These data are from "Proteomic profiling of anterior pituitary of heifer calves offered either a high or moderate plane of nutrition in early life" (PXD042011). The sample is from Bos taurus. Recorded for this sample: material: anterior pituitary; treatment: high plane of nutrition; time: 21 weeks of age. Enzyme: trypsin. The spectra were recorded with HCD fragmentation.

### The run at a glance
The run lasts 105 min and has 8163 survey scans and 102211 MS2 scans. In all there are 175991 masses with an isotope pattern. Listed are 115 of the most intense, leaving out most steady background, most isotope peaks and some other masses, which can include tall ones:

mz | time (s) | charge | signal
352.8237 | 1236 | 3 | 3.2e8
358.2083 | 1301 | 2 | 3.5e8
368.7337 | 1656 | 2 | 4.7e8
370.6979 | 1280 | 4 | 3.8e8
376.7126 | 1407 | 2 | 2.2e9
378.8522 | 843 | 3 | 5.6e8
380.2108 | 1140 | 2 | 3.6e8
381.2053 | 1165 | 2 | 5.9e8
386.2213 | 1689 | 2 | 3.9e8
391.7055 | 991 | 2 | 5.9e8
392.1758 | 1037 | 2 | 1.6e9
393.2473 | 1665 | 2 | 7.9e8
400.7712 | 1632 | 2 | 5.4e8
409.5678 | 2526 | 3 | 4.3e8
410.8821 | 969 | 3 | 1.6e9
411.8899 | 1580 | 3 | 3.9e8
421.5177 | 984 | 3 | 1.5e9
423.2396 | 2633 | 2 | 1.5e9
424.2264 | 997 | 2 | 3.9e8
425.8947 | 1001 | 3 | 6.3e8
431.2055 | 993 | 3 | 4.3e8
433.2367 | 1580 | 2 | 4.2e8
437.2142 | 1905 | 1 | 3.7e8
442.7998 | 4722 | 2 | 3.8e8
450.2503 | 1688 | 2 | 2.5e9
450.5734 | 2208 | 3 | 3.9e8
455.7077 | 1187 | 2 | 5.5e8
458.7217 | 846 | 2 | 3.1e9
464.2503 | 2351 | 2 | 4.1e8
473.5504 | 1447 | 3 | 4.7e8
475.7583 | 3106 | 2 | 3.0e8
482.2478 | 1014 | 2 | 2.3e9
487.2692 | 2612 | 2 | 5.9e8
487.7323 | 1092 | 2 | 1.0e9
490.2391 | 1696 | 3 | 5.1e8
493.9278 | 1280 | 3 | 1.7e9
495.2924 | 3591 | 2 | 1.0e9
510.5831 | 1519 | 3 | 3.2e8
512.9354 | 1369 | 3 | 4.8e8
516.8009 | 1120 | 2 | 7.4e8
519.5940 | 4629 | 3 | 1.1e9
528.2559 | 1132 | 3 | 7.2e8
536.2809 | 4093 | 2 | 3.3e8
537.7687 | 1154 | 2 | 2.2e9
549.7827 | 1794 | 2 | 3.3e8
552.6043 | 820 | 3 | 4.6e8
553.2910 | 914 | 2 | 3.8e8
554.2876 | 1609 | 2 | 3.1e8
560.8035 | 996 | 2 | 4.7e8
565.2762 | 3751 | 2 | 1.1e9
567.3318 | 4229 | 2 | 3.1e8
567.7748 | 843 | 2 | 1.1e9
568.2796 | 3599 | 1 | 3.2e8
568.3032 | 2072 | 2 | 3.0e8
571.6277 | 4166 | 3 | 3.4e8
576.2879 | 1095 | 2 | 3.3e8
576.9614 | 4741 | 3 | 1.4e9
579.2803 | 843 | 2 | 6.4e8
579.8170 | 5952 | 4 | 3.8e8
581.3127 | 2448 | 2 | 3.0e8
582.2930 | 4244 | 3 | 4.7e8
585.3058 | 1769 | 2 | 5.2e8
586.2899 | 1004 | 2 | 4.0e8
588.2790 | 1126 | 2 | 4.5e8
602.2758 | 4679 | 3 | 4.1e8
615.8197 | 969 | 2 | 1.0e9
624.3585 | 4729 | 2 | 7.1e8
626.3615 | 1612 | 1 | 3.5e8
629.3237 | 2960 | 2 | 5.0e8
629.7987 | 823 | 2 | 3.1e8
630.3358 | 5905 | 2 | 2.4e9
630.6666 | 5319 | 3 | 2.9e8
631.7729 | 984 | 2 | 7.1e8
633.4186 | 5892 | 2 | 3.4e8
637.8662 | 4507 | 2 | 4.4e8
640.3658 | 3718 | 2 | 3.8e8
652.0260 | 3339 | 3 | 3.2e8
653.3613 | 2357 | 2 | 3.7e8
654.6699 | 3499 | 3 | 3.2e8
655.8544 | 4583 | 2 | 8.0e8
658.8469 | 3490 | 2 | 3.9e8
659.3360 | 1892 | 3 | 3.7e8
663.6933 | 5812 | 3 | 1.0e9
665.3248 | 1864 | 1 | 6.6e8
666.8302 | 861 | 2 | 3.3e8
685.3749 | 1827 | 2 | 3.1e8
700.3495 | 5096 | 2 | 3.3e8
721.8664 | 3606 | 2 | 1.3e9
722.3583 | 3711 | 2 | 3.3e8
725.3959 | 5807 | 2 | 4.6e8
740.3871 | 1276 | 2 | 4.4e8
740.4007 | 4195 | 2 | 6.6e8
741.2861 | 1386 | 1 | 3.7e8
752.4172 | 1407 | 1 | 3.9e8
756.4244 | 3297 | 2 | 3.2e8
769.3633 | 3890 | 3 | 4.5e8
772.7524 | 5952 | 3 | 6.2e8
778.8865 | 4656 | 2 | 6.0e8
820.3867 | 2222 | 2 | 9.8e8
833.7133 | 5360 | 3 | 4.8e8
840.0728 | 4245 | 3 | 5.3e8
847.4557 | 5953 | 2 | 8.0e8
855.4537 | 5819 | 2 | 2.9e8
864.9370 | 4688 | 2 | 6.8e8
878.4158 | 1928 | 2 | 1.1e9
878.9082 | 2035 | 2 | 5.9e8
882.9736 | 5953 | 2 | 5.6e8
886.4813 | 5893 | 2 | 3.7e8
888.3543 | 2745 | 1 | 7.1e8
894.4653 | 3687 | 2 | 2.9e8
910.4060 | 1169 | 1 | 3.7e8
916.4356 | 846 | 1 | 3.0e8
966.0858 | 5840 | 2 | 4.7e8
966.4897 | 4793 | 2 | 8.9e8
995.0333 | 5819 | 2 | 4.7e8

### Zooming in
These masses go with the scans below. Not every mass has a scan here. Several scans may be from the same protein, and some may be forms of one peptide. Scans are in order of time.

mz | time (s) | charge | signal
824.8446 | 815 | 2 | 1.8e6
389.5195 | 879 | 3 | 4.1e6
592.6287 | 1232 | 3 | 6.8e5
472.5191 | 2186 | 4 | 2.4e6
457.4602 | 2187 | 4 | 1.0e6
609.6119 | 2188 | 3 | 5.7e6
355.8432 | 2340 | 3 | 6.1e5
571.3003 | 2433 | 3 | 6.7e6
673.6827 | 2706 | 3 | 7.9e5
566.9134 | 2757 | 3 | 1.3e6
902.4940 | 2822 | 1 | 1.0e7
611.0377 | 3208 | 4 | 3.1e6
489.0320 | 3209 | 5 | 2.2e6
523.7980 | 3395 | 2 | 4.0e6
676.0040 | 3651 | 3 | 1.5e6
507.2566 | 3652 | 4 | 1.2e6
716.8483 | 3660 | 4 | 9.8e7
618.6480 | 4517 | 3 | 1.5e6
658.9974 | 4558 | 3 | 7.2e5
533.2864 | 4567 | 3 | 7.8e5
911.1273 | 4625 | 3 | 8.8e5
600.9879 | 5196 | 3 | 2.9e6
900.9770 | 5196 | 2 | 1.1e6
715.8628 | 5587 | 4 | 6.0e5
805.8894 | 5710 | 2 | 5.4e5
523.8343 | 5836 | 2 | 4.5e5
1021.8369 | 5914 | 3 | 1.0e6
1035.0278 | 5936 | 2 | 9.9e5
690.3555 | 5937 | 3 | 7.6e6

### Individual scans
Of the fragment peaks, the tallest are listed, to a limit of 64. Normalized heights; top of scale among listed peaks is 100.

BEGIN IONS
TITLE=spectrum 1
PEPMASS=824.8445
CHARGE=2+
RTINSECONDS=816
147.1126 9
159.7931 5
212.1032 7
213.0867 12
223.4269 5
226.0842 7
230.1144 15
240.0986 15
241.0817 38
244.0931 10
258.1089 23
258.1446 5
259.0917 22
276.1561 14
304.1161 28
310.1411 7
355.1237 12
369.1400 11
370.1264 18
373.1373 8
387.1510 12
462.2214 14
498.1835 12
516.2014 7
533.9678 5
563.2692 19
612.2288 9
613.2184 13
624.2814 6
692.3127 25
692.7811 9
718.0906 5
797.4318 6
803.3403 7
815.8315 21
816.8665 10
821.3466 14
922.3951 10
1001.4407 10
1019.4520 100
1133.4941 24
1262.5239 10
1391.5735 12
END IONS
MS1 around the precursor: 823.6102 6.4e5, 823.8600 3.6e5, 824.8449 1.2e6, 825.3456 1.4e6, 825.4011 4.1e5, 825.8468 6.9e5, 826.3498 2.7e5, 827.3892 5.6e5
What each peak is:
147.1126 y(1)
276.1561 y(2)
462.2214 y(4)
563.2692 y(5)
692.3127 y(6)
821.3466 y(7)
922.3951 y(8)
1019.4520 y(9)
1133.4941 y(10)
1262.5239 y(11)
1391.5735 y(12)
258.1089 b(2)
387.1510 b(3)
516.2014 b(4)
258.1446 y(2)-H2O
803.3403 y(7)-H2O
1001.4407 y(9)-H2O
240.0986 b(2)-H2O
241.0817 b(2)-NH3
369.1400 b(3)-H2O
370.1264 b(3)-NH3
498.1835 b(4)-H2O
612.2288 b(5)-H2O
613.2184 b(5)-NH3
230.1144 a(2)
815.8315 prec-H2O^2
212.1032 int. NP
226.0842 int. EN-H2O
244.0931 int. EN
259.0917 int. EE
355.1237 int. EEN-H2O
373.1373 int. EEN
Leading candidate: QEEENPTEETGEEK (confidence 0.99)
From: Alpha-endosulfine (ENSA, A0AAA9TD15)

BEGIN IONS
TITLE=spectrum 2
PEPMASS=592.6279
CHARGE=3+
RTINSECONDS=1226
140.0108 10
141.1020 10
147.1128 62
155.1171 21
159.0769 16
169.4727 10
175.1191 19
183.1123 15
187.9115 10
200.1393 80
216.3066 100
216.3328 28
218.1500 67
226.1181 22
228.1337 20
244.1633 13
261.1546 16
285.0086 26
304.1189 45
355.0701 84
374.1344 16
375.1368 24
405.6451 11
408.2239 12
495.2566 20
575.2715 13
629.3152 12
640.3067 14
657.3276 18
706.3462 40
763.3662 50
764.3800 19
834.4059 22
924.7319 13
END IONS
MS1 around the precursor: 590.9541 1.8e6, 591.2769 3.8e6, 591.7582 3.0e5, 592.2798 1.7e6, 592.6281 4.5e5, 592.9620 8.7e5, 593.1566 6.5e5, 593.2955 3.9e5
What each peak is:
147.1128 y(1)
261.1546 y(2)
408.2239 y(3)
495.2566 y(4)
706.3462 y(6)
763.3662 y(7)
834.4059 y(8)
228.1337 b(2)
657.3276 b(6)
640.3067 b(6)-NH3
200.1393 a(2)
226.1181 int. AGP
Leading candidate: NIGRDTPTSAGPNSFNK (confidence 0.99)
From: PEST proteolytic signal-containing nuclear protein (PCNP, Q32PF3)

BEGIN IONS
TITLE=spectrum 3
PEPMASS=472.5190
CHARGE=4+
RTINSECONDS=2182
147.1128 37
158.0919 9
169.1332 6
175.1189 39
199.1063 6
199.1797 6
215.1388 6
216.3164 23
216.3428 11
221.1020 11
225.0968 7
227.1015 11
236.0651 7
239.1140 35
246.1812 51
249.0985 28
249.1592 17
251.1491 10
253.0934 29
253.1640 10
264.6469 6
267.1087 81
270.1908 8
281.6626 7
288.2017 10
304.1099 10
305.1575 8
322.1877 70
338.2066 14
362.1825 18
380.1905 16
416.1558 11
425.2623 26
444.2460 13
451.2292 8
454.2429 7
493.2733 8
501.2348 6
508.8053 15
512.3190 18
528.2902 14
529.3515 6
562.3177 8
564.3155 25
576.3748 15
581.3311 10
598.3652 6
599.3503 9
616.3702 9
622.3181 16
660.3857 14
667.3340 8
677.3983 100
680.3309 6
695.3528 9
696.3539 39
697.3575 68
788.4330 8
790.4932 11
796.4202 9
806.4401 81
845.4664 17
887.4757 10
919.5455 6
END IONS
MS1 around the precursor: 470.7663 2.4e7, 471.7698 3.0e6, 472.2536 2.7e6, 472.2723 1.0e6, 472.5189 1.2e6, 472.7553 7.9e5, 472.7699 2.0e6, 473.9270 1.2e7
What each peak is:
147.1128 y(1)
576.3748 y(5)
790.4932 y(7)
919.5455 y(8)
508.8053 y(9)^2
887.4757 y(16)^2
444.2460 y(16)^4
270.1908 b(2)
512.3190 b(4)
599.3503 b(5)
253.1640 b(2)-NH3
581.3311 b(5)-H2O
Leading candidate: LRLESQGSPETLTSLKK (confidence 0.90)
From: Very-long-chain (3R)-3-hydroxyacyl-CoA dehydratase 3 (HACD3, A7YY55)
Another precursor seems to contribute: HELIEFR (2+, m/z 472.25): y(1) 175.1189, b(2) 267.1087, y(2) 322.1877, b(3) 380.1905, y(3) 451.2292, b(4) 493.2733, y(4) 564.3155, b(5) 622.3181, y(5) 677.3983, y(6) 806.4401

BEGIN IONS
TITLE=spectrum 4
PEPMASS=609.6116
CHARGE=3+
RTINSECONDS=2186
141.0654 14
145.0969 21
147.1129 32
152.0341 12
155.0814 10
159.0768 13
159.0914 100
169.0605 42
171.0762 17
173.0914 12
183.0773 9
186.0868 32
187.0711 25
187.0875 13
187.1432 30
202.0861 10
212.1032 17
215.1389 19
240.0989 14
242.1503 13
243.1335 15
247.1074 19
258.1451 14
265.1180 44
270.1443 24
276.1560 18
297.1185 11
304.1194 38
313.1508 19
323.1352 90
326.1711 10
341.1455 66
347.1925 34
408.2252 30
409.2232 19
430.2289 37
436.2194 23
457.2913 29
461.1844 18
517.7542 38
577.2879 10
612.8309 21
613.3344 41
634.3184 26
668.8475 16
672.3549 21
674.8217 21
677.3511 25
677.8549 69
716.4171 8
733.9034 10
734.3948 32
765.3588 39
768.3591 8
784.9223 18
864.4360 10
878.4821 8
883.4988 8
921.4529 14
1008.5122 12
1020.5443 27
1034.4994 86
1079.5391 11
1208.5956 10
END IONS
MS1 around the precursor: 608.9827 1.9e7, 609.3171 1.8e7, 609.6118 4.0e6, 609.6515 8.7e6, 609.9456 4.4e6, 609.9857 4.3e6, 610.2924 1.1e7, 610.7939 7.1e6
What each peak is:
147.1129 y(1)
457.2913 y(4)
716.4171 y(6)
674.8217 y(12)^2
461.1844 b(3)-H2O
265.1180 a(2)
159.0914 imm. W
Leading candidate: EYWMDAEGEMKPGRK (confidence 0.90)
From: Activated RNA polymerase II transcriptional coactivator p15 (SUB1, A0A3Q1MMQ9)

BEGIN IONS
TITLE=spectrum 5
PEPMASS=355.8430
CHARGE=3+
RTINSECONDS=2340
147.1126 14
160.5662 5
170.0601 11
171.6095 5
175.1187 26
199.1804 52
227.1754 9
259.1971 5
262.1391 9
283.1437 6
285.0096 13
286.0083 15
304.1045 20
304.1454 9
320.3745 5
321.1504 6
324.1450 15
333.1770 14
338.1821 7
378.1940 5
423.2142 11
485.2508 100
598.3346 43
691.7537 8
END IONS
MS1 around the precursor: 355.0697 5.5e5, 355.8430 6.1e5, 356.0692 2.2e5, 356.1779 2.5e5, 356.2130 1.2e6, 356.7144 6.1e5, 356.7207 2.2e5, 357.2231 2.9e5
What each peak is:
147.1126 y(1)
262.1391 y(2)
333.1770 y(3)
324.1450 b(2)
423.2142 b(3)
Leading candidate: WHVFYADK (confidence 0.99)
From: G protein-coupled receptor 180 (GPR180, A0AAA9SG79)

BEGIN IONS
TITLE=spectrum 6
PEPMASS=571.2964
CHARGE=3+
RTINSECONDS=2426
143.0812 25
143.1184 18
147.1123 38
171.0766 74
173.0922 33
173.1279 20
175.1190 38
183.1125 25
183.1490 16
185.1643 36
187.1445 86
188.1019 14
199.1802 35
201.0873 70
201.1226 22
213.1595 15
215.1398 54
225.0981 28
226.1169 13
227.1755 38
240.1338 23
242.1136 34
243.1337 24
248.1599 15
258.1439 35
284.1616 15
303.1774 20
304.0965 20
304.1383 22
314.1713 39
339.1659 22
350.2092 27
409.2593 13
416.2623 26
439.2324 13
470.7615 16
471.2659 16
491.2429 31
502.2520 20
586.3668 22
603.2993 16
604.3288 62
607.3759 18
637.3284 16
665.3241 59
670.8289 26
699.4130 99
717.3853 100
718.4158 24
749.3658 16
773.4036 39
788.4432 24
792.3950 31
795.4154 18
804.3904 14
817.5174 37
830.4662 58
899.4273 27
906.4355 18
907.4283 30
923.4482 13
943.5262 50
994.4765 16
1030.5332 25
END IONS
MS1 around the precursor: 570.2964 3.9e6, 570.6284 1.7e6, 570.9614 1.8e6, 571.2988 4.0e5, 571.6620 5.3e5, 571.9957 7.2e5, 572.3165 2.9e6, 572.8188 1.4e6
What each peak is:
147.1123 y(1)
248.1599 y(2)
491.2429 y(4)
604.3288 y(5)
788.4432 y(7)
215.1398 b(2)
439.2324 b(4)
792.3950 b(7)
923.4482 b(8)
994.4765 b(9)
699.4130 y(6)-H2O
350.2092 y(6)-H2O^2
1030.5332 y(9)-NH3
284.1616 b(3)-H2O
187.1445 a(2)
Leading candidate: TLSHPQQMALLDQTK with an M+1 precursor (confidence 0.50); or TLSHPQ[Deamidated]QMALLDQTK (confidence 0.35)
Either deamidation, or the instrument picked a heavier isotope.
From: Talin 1 (TLN1, A0AAA9RW41)

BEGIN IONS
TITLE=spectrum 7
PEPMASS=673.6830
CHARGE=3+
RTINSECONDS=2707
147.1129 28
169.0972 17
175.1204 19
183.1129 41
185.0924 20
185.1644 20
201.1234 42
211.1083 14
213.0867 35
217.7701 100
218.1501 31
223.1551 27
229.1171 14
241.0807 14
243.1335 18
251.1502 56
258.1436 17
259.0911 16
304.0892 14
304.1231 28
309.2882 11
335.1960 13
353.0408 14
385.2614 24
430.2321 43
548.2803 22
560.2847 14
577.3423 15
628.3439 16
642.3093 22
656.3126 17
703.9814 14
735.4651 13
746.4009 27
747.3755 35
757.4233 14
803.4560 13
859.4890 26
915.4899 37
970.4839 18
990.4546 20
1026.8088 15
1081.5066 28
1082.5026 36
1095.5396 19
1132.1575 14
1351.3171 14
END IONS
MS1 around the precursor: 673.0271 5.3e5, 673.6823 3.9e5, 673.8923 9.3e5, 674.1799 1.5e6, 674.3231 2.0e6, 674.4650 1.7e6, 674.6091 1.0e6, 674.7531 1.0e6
What each peak is:
147.1129 y(1)
335.1960 y(3)
757.4233 y(7)
915.4899 y(9)
548.2803 b(4)
747.3755 b(6)
990.4546 b(8)
Leading candidate: RIYDAQNELSAATHLTSK with an M+1 precursor (confidence 0.90)
From: DCC-interacting protein 13-alpha (APPL1, A5PKI0)

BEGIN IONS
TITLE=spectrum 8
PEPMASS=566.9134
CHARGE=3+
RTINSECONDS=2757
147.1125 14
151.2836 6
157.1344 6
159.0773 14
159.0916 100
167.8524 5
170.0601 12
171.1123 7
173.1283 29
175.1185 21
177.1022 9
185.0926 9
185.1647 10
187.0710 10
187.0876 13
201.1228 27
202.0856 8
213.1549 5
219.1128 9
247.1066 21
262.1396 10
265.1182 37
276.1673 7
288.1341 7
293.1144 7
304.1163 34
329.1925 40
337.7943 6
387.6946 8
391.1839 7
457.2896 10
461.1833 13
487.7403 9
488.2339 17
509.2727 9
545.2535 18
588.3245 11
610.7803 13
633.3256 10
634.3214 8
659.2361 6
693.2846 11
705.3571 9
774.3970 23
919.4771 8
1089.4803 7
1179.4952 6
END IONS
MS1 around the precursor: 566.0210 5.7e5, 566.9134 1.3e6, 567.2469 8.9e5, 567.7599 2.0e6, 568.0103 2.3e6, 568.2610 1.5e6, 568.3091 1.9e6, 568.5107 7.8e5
Relative to scan 4, this peptide measures about 128.09 Da lighter. Moved by the same mass, divided by the ion's charge: that scan's y(4) to 329.1925 (y(3) here), y(6) to 588.3245 (y(5) here), y(12)^2 to 610.7803 (y(11)^2 here).
What each peak is:
175.1185 y(1)
329.1925 y(3)
457.2896 y(4)
588.3245 y(5)
774.3970 y(7)
387.6946 y(7)^2
487.7403 y(9)^2
1089.4803 y(10)
545.2535 y(10)^2
610.7803 y(11)^2
293.1144 b(2)
461.1833 b(3)-H2O
265.1182 a(2)
159.0773 int. DA-CO
187.0710 int. DA
159.0916 imm. W
Leading candidate: EYWMDAEGEMKPGR (confidence 0.99)
From: Activated RNA polymerase II transcriptional coactivator p15 (SUB1, A0A3Q1MMQ9)

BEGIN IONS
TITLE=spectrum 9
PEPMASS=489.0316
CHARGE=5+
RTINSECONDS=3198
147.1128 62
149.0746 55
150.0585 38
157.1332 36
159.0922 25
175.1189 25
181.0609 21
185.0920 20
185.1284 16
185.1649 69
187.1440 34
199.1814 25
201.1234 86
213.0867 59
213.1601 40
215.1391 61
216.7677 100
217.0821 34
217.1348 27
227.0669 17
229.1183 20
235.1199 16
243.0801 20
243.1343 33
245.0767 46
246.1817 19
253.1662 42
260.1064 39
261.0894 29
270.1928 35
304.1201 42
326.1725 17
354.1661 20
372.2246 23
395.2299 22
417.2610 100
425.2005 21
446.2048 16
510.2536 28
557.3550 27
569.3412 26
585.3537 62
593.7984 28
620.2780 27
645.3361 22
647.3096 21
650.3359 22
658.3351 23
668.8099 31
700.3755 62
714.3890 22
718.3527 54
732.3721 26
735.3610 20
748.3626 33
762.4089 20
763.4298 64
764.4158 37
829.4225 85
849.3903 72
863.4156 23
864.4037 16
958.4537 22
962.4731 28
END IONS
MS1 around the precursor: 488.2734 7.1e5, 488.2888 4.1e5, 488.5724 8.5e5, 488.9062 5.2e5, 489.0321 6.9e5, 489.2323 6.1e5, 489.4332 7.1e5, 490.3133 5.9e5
What each peak is:
147.1128 y(1)
620.2780 y(11)^2
668.8099 y(12)^2
446.2048 y(12)^3
270.1928 b(2)
417.2610 b(3)
585.3537 b(5)
714.3890 b(6)
829.4225 b(7)
958.4537 b(8)
647.3096 b(17)^3
201.1234 y(2)-NH3
253.1662 b(2)-NH3
557.3550 a(5)
326.1725 int. PDL
Leading candidate: LRFPAEDEFPDLSGHNNHM[Oxidation]AK (confidence 0.98)
From: Creatine kinase B-type (CKB, Q5EA61)

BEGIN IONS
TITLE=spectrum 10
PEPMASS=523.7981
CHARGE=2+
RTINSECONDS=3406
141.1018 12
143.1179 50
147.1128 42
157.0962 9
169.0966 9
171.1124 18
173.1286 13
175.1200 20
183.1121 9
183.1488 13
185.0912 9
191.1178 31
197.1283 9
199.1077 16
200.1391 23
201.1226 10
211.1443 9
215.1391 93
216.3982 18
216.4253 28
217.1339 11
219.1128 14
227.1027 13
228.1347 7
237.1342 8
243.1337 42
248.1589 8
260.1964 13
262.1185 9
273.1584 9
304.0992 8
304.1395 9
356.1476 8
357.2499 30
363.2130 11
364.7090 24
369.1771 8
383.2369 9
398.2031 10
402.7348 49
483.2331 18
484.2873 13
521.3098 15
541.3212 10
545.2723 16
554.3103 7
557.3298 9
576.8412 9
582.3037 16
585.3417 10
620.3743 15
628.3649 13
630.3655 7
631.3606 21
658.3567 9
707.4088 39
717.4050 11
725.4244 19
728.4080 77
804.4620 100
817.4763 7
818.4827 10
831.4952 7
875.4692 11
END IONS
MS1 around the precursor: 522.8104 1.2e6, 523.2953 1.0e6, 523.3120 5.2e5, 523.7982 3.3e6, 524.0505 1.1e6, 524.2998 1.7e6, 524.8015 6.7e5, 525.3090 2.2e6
What each peak is:
147.1128 y(1)
260.1964 y(2)
521.3098 y(4)
620.3743 y(5)
707.4088 y(6)
804.4620 y(7)
402.7348 y(7)^2
243.1337 b(2)
215.1391 a(2)
398.2031 int. PSVN
545.2723 int. PSVNF
658.3567 int. PSVNFL
Leading candidate: IEPSVNFLK (confidence 0.99)
From: LMAN2 protein (LMAN2, A6QP36)

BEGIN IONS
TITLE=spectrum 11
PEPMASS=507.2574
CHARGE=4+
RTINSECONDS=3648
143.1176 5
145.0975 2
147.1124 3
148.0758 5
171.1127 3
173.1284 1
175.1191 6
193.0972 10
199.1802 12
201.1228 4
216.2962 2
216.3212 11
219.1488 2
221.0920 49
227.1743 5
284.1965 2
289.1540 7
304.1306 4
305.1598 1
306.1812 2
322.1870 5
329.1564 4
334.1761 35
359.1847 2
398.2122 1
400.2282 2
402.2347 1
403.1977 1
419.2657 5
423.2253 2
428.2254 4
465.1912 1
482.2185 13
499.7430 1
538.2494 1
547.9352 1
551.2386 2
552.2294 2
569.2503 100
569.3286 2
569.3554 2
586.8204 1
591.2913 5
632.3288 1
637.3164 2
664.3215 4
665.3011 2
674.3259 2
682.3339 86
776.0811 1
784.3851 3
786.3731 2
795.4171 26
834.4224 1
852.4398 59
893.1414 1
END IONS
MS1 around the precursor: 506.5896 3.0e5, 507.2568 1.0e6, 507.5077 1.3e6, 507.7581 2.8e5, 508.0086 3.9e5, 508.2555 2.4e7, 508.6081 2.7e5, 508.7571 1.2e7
What each peak is:
147.1124 y(1)
423.2253 y(3)
538.2494 y(4)
637.3164 y(5)
784.3851 y(6)
632.3288 y(11)^2
329.1564 b(3)
428.2254 b(4)
591.2913 b(5)
674.3259 b(6)-H2O
400.2282 a(4)
Leading candidate: GRDVYTAGIATHFVDFEK (confidence 0.90)
From: 3-hydroxyisobutyryl-CoA hydrolase, mitochondrial (HIBCH, Q2HJ73)

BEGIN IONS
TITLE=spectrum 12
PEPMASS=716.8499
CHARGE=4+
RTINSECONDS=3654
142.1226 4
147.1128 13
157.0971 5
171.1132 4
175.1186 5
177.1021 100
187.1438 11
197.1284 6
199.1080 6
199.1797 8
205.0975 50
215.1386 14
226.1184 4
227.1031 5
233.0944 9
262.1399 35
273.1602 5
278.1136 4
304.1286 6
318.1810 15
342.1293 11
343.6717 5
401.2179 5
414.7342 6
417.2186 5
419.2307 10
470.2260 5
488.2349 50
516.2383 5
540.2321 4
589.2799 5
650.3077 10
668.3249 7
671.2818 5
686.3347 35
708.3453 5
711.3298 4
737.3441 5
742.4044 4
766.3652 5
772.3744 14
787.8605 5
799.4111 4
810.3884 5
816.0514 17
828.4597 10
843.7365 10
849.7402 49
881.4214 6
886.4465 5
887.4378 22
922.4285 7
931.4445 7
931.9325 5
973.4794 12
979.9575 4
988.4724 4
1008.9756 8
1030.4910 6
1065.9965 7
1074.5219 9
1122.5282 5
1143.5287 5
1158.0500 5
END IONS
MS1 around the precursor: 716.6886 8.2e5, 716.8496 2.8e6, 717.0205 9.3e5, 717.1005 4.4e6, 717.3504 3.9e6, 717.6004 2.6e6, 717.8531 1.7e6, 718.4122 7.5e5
What each peak is:
147.1128 y(1)
262.1399 y(2)
215.1386 b(2)
973.4794 b(8)
1030.4910 b(9)
931.4445 b(16)^2
197.1284 b(2)-H2O
922.4285 b(16)-H2O^2
187.1438 a(2)
Leading candidate: TLEIEAC[Carbamidomethyl]RGM[Oxidation]NEALEKQLQELEDK with an M+1 precursor (confidence 0.55)
From: Neurofilament light polypeptide (NEFL, P02548), if the peptide is right

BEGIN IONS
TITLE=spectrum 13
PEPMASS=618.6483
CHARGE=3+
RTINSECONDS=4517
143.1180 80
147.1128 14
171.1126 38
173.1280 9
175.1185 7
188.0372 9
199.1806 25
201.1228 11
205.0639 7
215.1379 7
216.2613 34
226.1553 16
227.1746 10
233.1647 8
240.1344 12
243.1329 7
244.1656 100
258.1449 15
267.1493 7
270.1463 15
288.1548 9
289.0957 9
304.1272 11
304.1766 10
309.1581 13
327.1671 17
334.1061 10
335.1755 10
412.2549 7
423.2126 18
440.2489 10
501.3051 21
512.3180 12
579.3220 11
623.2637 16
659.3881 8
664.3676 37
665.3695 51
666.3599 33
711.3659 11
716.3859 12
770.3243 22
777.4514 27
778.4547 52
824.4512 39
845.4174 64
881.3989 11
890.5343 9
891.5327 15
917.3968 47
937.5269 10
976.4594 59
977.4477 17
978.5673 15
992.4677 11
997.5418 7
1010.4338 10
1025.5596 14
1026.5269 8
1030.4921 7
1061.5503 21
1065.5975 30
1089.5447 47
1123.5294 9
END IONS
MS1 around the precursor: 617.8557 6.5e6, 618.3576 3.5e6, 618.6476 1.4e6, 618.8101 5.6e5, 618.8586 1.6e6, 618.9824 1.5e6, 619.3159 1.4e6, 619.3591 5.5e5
What each peak is:
147.1128 y(1)
335.1755 y(3)
623.2637 y(5)
770.3243 y(6)
917.3968 y(7)
1030.4921 y(8)
226.1553 b(2)
711.3659 b(6)
824.4512 b(7)
937.5269 b(8)
579.3220 b(5)-H2O
845.4174 b(14)-H2O^2
Leading candidate: PKLEENLIFFC[Carbamidomethyl]QMGK (confidence 0.99)
From: Thiosulfate sulfurtransferase like domain containing 1 (TSTD1, F1MW03)

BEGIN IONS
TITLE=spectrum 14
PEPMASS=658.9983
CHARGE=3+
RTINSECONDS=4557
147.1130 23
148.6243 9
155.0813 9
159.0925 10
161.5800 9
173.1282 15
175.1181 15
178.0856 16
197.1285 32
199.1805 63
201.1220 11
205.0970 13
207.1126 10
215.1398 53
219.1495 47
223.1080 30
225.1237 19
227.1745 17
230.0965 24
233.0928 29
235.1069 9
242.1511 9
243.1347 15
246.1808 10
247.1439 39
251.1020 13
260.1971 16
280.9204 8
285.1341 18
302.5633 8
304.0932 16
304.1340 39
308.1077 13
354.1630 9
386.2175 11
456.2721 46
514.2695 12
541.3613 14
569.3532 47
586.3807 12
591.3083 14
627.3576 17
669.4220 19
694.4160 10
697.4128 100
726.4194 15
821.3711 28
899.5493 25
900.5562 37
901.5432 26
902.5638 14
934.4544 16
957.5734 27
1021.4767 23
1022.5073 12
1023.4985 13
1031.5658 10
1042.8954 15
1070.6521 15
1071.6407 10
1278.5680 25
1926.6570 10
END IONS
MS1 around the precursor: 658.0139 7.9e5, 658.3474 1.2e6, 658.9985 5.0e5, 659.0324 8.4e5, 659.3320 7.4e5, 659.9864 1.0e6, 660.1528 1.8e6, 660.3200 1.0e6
What each peak is:
147.1130 y(1)
260.1971 y(2)
591.3083 y(5)
821.3711 y(7)
934.4544 y(8)
1021.4767 y(9)
1278.5680 y(11)
456.2721 b(3)
569.3532 b(4)
697.4128 b(5)
541.3613 a(4)
669.4220 a(5)
159.0925 imm. W
Leading candidate: RWILQPC[Carbamidomethyl]SLDDMEALK (confidence 0.99)
From: ADP-ribosylation factor-like protein 15 (ARL15, Q5EA19)

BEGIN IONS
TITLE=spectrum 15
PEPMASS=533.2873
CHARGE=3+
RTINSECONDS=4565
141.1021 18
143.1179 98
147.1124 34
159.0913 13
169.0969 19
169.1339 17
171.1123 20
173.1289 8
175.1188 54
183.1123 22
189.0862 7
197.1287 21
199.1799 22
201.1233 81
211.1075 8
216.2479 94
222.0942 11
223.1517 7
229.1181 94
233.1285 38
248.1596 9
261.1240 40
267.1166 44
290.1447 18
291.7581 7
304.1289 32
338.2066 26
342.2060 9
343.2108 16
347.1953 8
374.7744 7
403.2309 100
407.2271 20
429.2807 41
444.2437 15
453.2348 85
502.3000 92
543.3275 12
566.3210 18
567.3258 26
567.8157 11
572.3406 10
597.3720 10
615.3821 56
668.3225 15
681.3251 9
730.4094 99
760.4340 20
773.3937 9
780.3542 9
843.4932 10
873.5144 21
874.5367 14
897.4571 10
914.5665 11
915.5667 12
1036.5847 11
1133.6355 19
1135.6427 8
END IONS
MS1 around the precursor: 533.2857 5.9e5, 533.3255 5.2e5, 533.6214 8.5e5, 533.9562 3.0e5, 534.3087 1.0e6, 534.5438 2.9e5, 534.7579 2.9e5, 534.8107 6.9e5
What each peak is:
147.1124 y(1)
248.1596 y(2)
597.3720 y(5)
760.4340 y(6)
873.5144 y(7)
1036.5847 y(8)
1133.6355 y(9)
567.3258 y(9)^2
171.1123 b(2)
143.1179 a(2)
Leading candidate: GLMYPYIYHVLTK (confidence 0.99)
From: Family with sequence similarity 120 member C (FAM120C, A0AAA9SHG0)

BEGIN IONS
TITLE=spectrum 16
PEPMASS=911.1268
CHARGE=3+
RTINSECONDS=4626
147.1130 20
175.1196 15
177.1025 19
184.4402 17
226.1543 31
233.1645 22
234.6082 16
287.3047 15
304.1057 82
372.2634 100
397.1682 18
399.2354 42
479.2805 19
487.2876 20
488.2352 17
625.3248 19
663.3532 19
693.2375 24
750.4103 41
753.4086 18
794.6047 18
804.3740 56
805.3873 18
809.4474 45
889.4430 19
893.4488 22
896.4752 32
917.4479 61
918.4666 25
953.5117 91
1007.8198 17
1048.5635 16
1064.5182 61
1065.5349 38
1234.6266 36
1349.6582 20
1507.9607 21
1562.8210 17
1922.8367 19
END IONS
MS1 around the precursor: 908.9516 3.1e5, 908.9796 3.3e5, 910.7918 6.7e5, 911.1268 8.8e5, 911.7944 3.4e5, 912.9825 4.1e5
What each peak is:
147.1130 y(1)
372.2634 y(3)
487.2876 y(4)
804.3740 y(7)
917.4479 y(8)
1064.5182 y(9)
889.4430 y(16)^2
399.2354 b(3)
625.3248 b(5)
809.4474 b(7)
896.4752 b(8)
953.5117 b(9)
1234.6266 b(12)
1349.6582 b(13)
226.1543 int. PK
397.1682 int. PPSD
Leading candidate: ERIPEALSGPPSDFGLFLSDDDPKK with an M+1 precursor (confidence 0.99)
From: Talin 1 (TLN1, A0AAA9RW41)

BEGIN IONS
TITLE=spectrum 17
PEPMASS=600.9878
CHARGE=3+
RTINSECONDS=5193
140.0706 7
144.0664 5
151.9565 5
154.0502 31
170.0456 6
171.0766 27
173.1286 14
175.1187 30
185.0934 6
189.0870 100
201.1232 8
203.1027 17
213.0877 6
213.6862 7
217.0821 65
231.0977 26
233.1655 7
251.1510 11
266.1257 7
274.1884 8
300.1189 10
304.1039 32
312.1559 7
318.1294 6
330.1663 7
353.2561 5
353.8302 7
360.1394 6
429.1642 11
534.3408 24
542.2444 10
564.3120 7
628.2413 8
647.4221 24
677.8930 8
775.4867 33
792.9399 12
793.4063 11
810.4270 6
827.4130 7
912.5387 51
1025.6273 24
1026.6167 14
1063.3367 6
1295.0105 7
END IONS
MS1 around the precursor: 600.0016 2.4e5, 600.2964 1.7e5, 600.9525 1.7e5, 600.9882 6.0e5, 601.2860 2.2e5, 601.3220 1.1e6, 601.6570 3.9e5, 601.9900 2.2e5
What each peak is:
175.1187 y(1)
274.1884 y(2)
534.3408 y(4)
647.4221 y(5)
775.4867 y(6)
912.5387 y(7)
1025.6273 y(8)
677.8930 y(11)^2
792.9399 y(13)^2
217.0821 b(2)
318.1294 b(3)
300.1189 b(3)-H2O
429.1642 b(4)-H2O
189.0870 a(2)
173.1286 int. SI-CO
201.1232 int. SI
203.1027 int. ET-CO
213.0877 int. ET-H2O
231.0977 int. ET
251.1510 int. LH
266.1257 int. HQ
312.1559 int. ESI-H2O
330.1663 int. ESI
360.1394 int. ETE
Leading candidate: SETEESILHQLFIVR (confidence 0.99)
From: DCC-interacting protein 13-alpha (APPL1, A5PKI0)

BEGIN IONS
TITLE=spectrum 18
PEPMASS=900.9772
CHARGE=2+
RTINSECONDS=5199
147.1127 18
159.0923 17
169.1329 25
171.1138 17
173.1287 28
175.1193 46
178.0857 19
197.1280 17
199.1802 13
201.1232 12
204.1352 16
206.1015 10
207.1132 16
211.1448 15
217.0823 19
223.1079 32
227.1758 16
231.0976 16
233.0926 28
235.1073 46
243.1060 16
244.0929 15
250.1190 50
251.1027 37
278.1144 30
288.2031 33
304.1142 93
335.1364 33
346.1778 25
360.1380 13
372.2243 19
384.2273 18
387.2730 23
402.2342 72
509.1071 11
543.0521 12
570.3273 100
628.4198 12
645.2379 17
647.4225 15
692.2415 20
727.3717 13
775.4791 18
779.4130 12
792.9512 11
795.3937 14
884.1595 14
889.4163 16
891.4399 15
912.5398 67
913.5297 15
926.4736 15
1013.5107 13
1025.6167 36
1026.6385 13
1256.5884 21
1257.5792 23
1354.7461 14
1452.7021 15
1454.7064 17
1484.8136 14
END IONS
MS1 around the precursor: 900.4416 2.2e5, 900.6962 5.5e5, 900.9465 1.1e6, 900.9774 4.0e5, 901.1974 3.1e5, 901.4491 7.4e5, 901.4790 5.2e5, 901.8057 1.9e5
The same neutral mass as scan 17, at another charge and at about the same time. Shared peaks include that scan's b(2), y(1), y(5), y(6), y(7), y(8) and y(13)^2.
What each peak is:
175.1193 y(1)
387.2730 y(3)
647.4225 y(5)
775.4791 y(6)
912.5398 y(7)
1025.6167 y(8)
792.9512 y(13)^2
217.0823 b(2)
889.4163 b(8)
645.2379 b(6)-H2O
Leading candidate: SETEESILHQLFIVR (confidence 0.99)
From: DCC-interacting protein 13-alpha (APPL1, A5PKI0)

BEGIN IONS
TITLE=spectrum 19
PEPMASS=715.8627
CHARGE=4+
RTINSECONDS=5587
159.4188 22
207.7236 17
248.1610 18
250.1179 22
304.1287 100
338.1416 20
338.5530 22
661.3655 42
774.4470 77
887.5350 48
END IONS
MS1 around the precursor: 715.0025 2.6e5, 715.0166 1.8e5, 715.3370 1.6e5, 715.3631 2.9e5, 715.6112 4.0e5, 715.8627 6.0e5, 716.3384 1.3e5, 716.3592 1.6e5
What each peak is:
248.1610 y(2)
661.3655 b(5)
774.4470 b(6)
887.5350 b(7)
Leading candidate: RDYLLLLMEGTDDGRLLEYDTQTK with an M+2 precursor (confidence 0.60)
From: Adipocyte plasma membrane-associated protein (APMAP, Q3T0E5), if the peptide is right

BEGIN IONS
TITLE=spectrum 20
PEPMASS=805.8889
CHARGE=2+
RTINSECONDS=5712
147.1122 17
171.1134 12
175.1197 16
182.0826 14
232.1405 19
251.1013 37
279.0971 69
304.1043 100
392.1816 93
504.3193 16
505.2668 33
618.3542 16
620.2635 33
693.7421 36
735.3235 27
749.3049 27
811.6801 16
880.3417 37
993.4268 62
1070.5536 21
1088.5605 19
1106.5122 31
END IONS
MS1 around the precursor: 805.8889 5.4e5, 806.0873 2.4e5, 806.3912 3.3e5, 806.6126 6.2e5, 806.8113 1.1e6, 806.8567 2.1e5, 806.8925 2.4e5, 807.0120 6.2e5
What each peak is:
175.1197 y(1)
232.1405 y(2)
620.2635 y(6)
749.3049 y(7)
880.3417 y(8)
993.4268 y(9)
1106.5122 y(10)
279.0971 b(2)
392.1816 b(3)
505.2668 b(4)
618.3542 b(5)
251.1013 a(2)
Leading candidate: DYLLLLMEGTDDGR (confidence 0.99)
From: Adipocyte plasma membrane-associated protein (APMAP, Q3T0E5)

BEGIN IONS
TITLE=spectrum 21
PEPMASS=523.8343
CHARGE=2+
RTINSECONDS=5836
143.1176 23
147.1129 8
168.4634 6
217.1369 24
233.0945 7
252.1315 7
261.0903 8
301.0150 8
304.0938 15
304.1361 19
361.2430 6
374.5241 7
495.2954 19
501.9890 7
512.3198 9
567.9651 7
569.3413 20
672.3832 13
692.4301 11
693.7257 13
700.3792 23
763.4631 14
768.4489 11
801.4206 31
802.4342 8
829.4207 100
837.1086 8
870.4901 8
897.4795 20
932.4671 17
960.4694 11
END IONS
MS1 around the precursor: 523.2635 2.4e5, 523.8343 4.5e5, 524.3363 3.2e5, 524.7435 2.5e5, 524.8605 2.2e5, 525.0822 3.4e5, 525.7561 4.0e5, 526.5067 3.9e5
What each peak is:
147.1129 y(1)
361.2430 y(3)
692.4301 y(6)
763.4631 y(7)
143.1176 a(2)
Leading candidate: GILAAFLTLK (confidence 0.90)
From: UDP-glucose ceramide glucosyltransferase-like 1 (UGGT2, A0AAA9RVW3)

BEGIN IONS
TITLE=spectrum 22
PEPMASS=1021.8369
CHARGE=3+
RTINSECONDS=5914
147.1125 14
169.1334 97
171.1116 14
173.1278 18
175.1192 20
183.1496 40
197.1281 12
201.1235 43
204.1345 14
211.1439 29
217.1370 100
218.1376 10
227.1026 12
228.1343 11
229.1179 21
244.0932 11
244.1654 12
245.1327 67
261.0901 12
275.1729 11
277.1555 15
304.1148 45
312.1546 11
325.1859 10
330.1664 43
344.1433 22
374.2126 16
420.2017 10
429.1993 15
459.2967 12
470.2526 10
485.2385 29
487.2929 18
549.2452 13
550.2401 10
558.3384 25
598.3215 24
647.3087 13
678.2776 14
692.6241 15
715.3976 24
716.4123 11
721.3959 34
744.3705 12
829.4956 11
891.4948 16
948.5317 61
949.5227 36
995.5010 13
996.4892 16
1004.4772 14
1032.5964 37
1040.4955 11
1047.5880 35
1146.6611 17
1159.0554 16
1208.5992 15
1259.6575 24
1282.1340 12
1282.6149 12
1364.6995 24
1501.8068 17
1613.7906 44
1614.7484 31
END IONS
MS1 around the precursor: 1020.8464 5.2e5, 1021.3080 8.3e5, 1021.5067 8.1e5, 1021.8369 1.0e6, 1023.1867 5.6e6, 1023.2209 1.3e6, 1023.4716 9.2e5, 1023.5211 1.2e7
What each peak is:
147.1125 y(1)
204.1345 y(2)
275.1729 y(3)
1282.1340 y(23)^2
429.1993 b(4)
647.3087 b(6)
1159.0554 b(20)^2
1208.5992 b(21)^2
330.1664 a(3)
Leading candidate: EDLAAFVEELDKVEAQEREDVLAGMAGK with an M+1 precursor (confidence 0.65)
From: DNA topoisomerase 2 (TOP2B, A0AAA9T1Q6), if the peptide is right

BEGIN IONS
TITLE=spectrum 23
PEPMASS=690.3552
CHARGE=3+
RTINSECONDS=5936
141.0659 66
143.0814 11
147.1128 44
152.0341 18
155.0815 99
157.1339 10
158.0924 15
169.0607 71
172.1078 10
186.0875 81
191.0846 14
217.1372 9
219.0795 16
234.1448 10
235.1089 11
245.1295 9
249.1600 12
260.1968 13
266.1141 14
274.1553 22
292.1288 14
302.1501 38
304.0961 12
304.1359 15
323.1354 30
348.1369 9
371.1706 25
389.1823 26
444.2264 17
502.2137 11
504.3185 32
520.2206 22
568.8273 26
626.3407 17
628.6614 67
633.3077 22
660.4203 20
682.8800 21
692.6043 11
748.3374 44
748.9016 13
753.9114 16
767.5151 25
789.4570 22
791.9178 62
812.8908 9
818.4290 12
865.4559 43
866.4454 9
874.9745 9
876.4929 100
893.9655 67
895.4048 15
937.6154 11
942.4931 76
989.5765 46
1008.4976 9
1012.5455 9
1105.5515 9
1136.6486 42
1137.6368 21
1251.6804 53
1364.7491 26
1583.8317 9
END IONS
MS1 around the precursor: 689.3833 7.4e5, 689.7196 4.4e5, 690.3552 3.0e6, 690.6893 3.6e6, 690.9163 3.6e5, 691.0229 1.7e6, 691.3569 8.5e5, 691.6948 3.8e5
What each peak is:
147.1128 y(1)
260.1968 y(2)
504.3185 y(4)
660.4203 y(5)
789.4570 y(6)
876.4929 y(7)
989.5765 y(8)
1136.6486 y(9)
568.8273 y(9)^2
1251.6804 y(10)
626.3407 y(10)^2
1364.7491 y(11)
682.8800 y(11)^2
791.9178 y(13)^2
865.4559 y(14)^2
893.9655 y(15)^2
942.4931 y(16)^2
628.6614 y(16)^3
186.0875 b(2)
169.0607 b(2)-NH3
266.1141 b(3)-NH3
323.1354 b(4)-NH3
158.0924 a(2)
155.0815 int. PG
191.0846 int. SM-CO
219.0795 int. SM
235.1089 int. FS
245.1295 int. PF
292.1288 int. GFS
302.1501 int. PGF
389.1823 int. PGFS
520.2206 int. PGFSM
633.3077 int. PGFSML
Leading candidate: ANPGFSMLDFLSERPFLK (confidence 0.99)
From: Adipocyte plasma membrane-associated protein (APMAP, Q3T0E5)

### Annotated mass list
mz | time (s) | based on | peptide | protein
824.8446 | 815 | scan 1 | QEEENPTEETGEEK | ENSA
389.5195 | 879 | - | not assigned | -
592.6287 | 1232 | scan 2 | NIGRDTPTSAGPNSFNK | PCNP
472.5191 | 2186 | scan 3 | LRLESQGSPETLTSLKK | HACD3
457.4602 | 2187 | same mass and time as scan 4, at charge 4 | EYWMDAEGEMKPGRK | SUB1
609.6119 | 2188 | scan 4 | EYWMDAEGEMKPGRK | SUB1
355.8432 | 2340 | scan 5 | WHVFYADK | GPR180
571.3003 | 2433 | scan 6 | TLSHPQQMALLDQTK with an M+1 precursor (uncertain) | TLN1
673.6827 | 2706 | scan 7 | RIYDAQNELSAATHLTSK with an M+1 precursor | APPL1
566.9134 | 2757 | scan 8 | EYWMDAEGEMKPGR | SUB1
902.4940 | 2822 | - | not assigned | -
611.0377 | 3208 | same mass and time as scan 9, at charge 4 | LRFPAEDEFPDLSGHNNHM[Oxidation]AK | CKB
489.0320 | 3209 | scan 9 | LRFPAEDEFPDLSGHNNHM[Oxidation]AK | CKB
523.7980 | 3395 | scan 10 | IEPSVNFLK | LMAN2
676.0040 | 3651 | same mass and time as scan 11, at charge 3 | GRDVYTAGIATHFVDFEK | HIBCH
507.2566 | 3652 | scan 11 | GRDVYTAGIATHFVDFEK | HIBCH
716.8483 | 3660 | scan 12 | TLEIEAC[Carbamidomethyl]RGM[Oxidation]NEALEKQLQELEDK with an M+1 precursor (uncertain) | NEFL, if the peptide is right
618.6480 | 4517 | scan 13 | PKLEENLIFFC[Carbamidomethyl]QMGK | TSTD1
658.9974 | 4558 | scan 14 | RWILQPC[Carbamidomethyl]SLDDMEALK | ARL15
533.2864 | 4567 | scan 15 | GLMYPYIYHVLTK | FAM120C
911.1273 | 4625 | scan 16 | ERIPEALSGPPSDFGLFLSDDDPKK with an M+1 precursor | TLN1
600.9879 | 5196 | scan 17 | SETEESILHQLFIVR | APPL1
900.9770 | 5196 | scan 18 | SETEESILHQLFIVR | APPL1
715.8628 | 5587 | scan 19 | RDYLLLLMEGTDDGRLLEYDTQTK with an M+2 precursor (uncertain) | APMAP, if the peptide is right
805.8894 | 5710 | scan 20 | DYLLLLMEGTDDGR | APMAP
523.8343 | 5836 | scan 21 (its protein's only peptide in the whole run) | GILAAFLTLK | UGGT2 (rests on one peptide)
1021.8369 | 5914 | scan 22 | EDLAAFVEELDKVEAQEREDVLAGMAGK with an M+1 precursor (uncertain) | TOP2B, if the peptide is right
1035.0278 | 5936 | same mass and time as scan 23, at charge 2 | ANPGFSMLDFLSERPFLK | APMAP
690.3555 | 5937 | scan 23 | ANPGFSMLDFLSERPFLK | APMAP

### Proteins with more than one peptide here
- Scans 4 and 8: 2 peptides of Activated RNA polymerase II transcriptional coactivator p15 (SUB1, A0A3Q1MMQ9). These scans cover residues 127-141 of its 167 residues.
- Scans 6 and 16: 2 peptides of Talin 1 (TLN1, A0AAA9RW41). These scans cover residues 34-58 and 1769-1783 of its 2558 residues.
- Scans 7, 17 and 18: 2 peptides of DCC-interacting protein 13-alpha (APPL1, A5PKI0). These scans cover residues 46-63 and 490-504 of its 708 residues.
- Scans 20 and 23: 2 peptides of Adipocyte plasma membrane-associated protein (APMAP, Q3T0E5). These scans cover residues 224-237 and 324-341 of its 412 residues. Scan 19 may belong here too.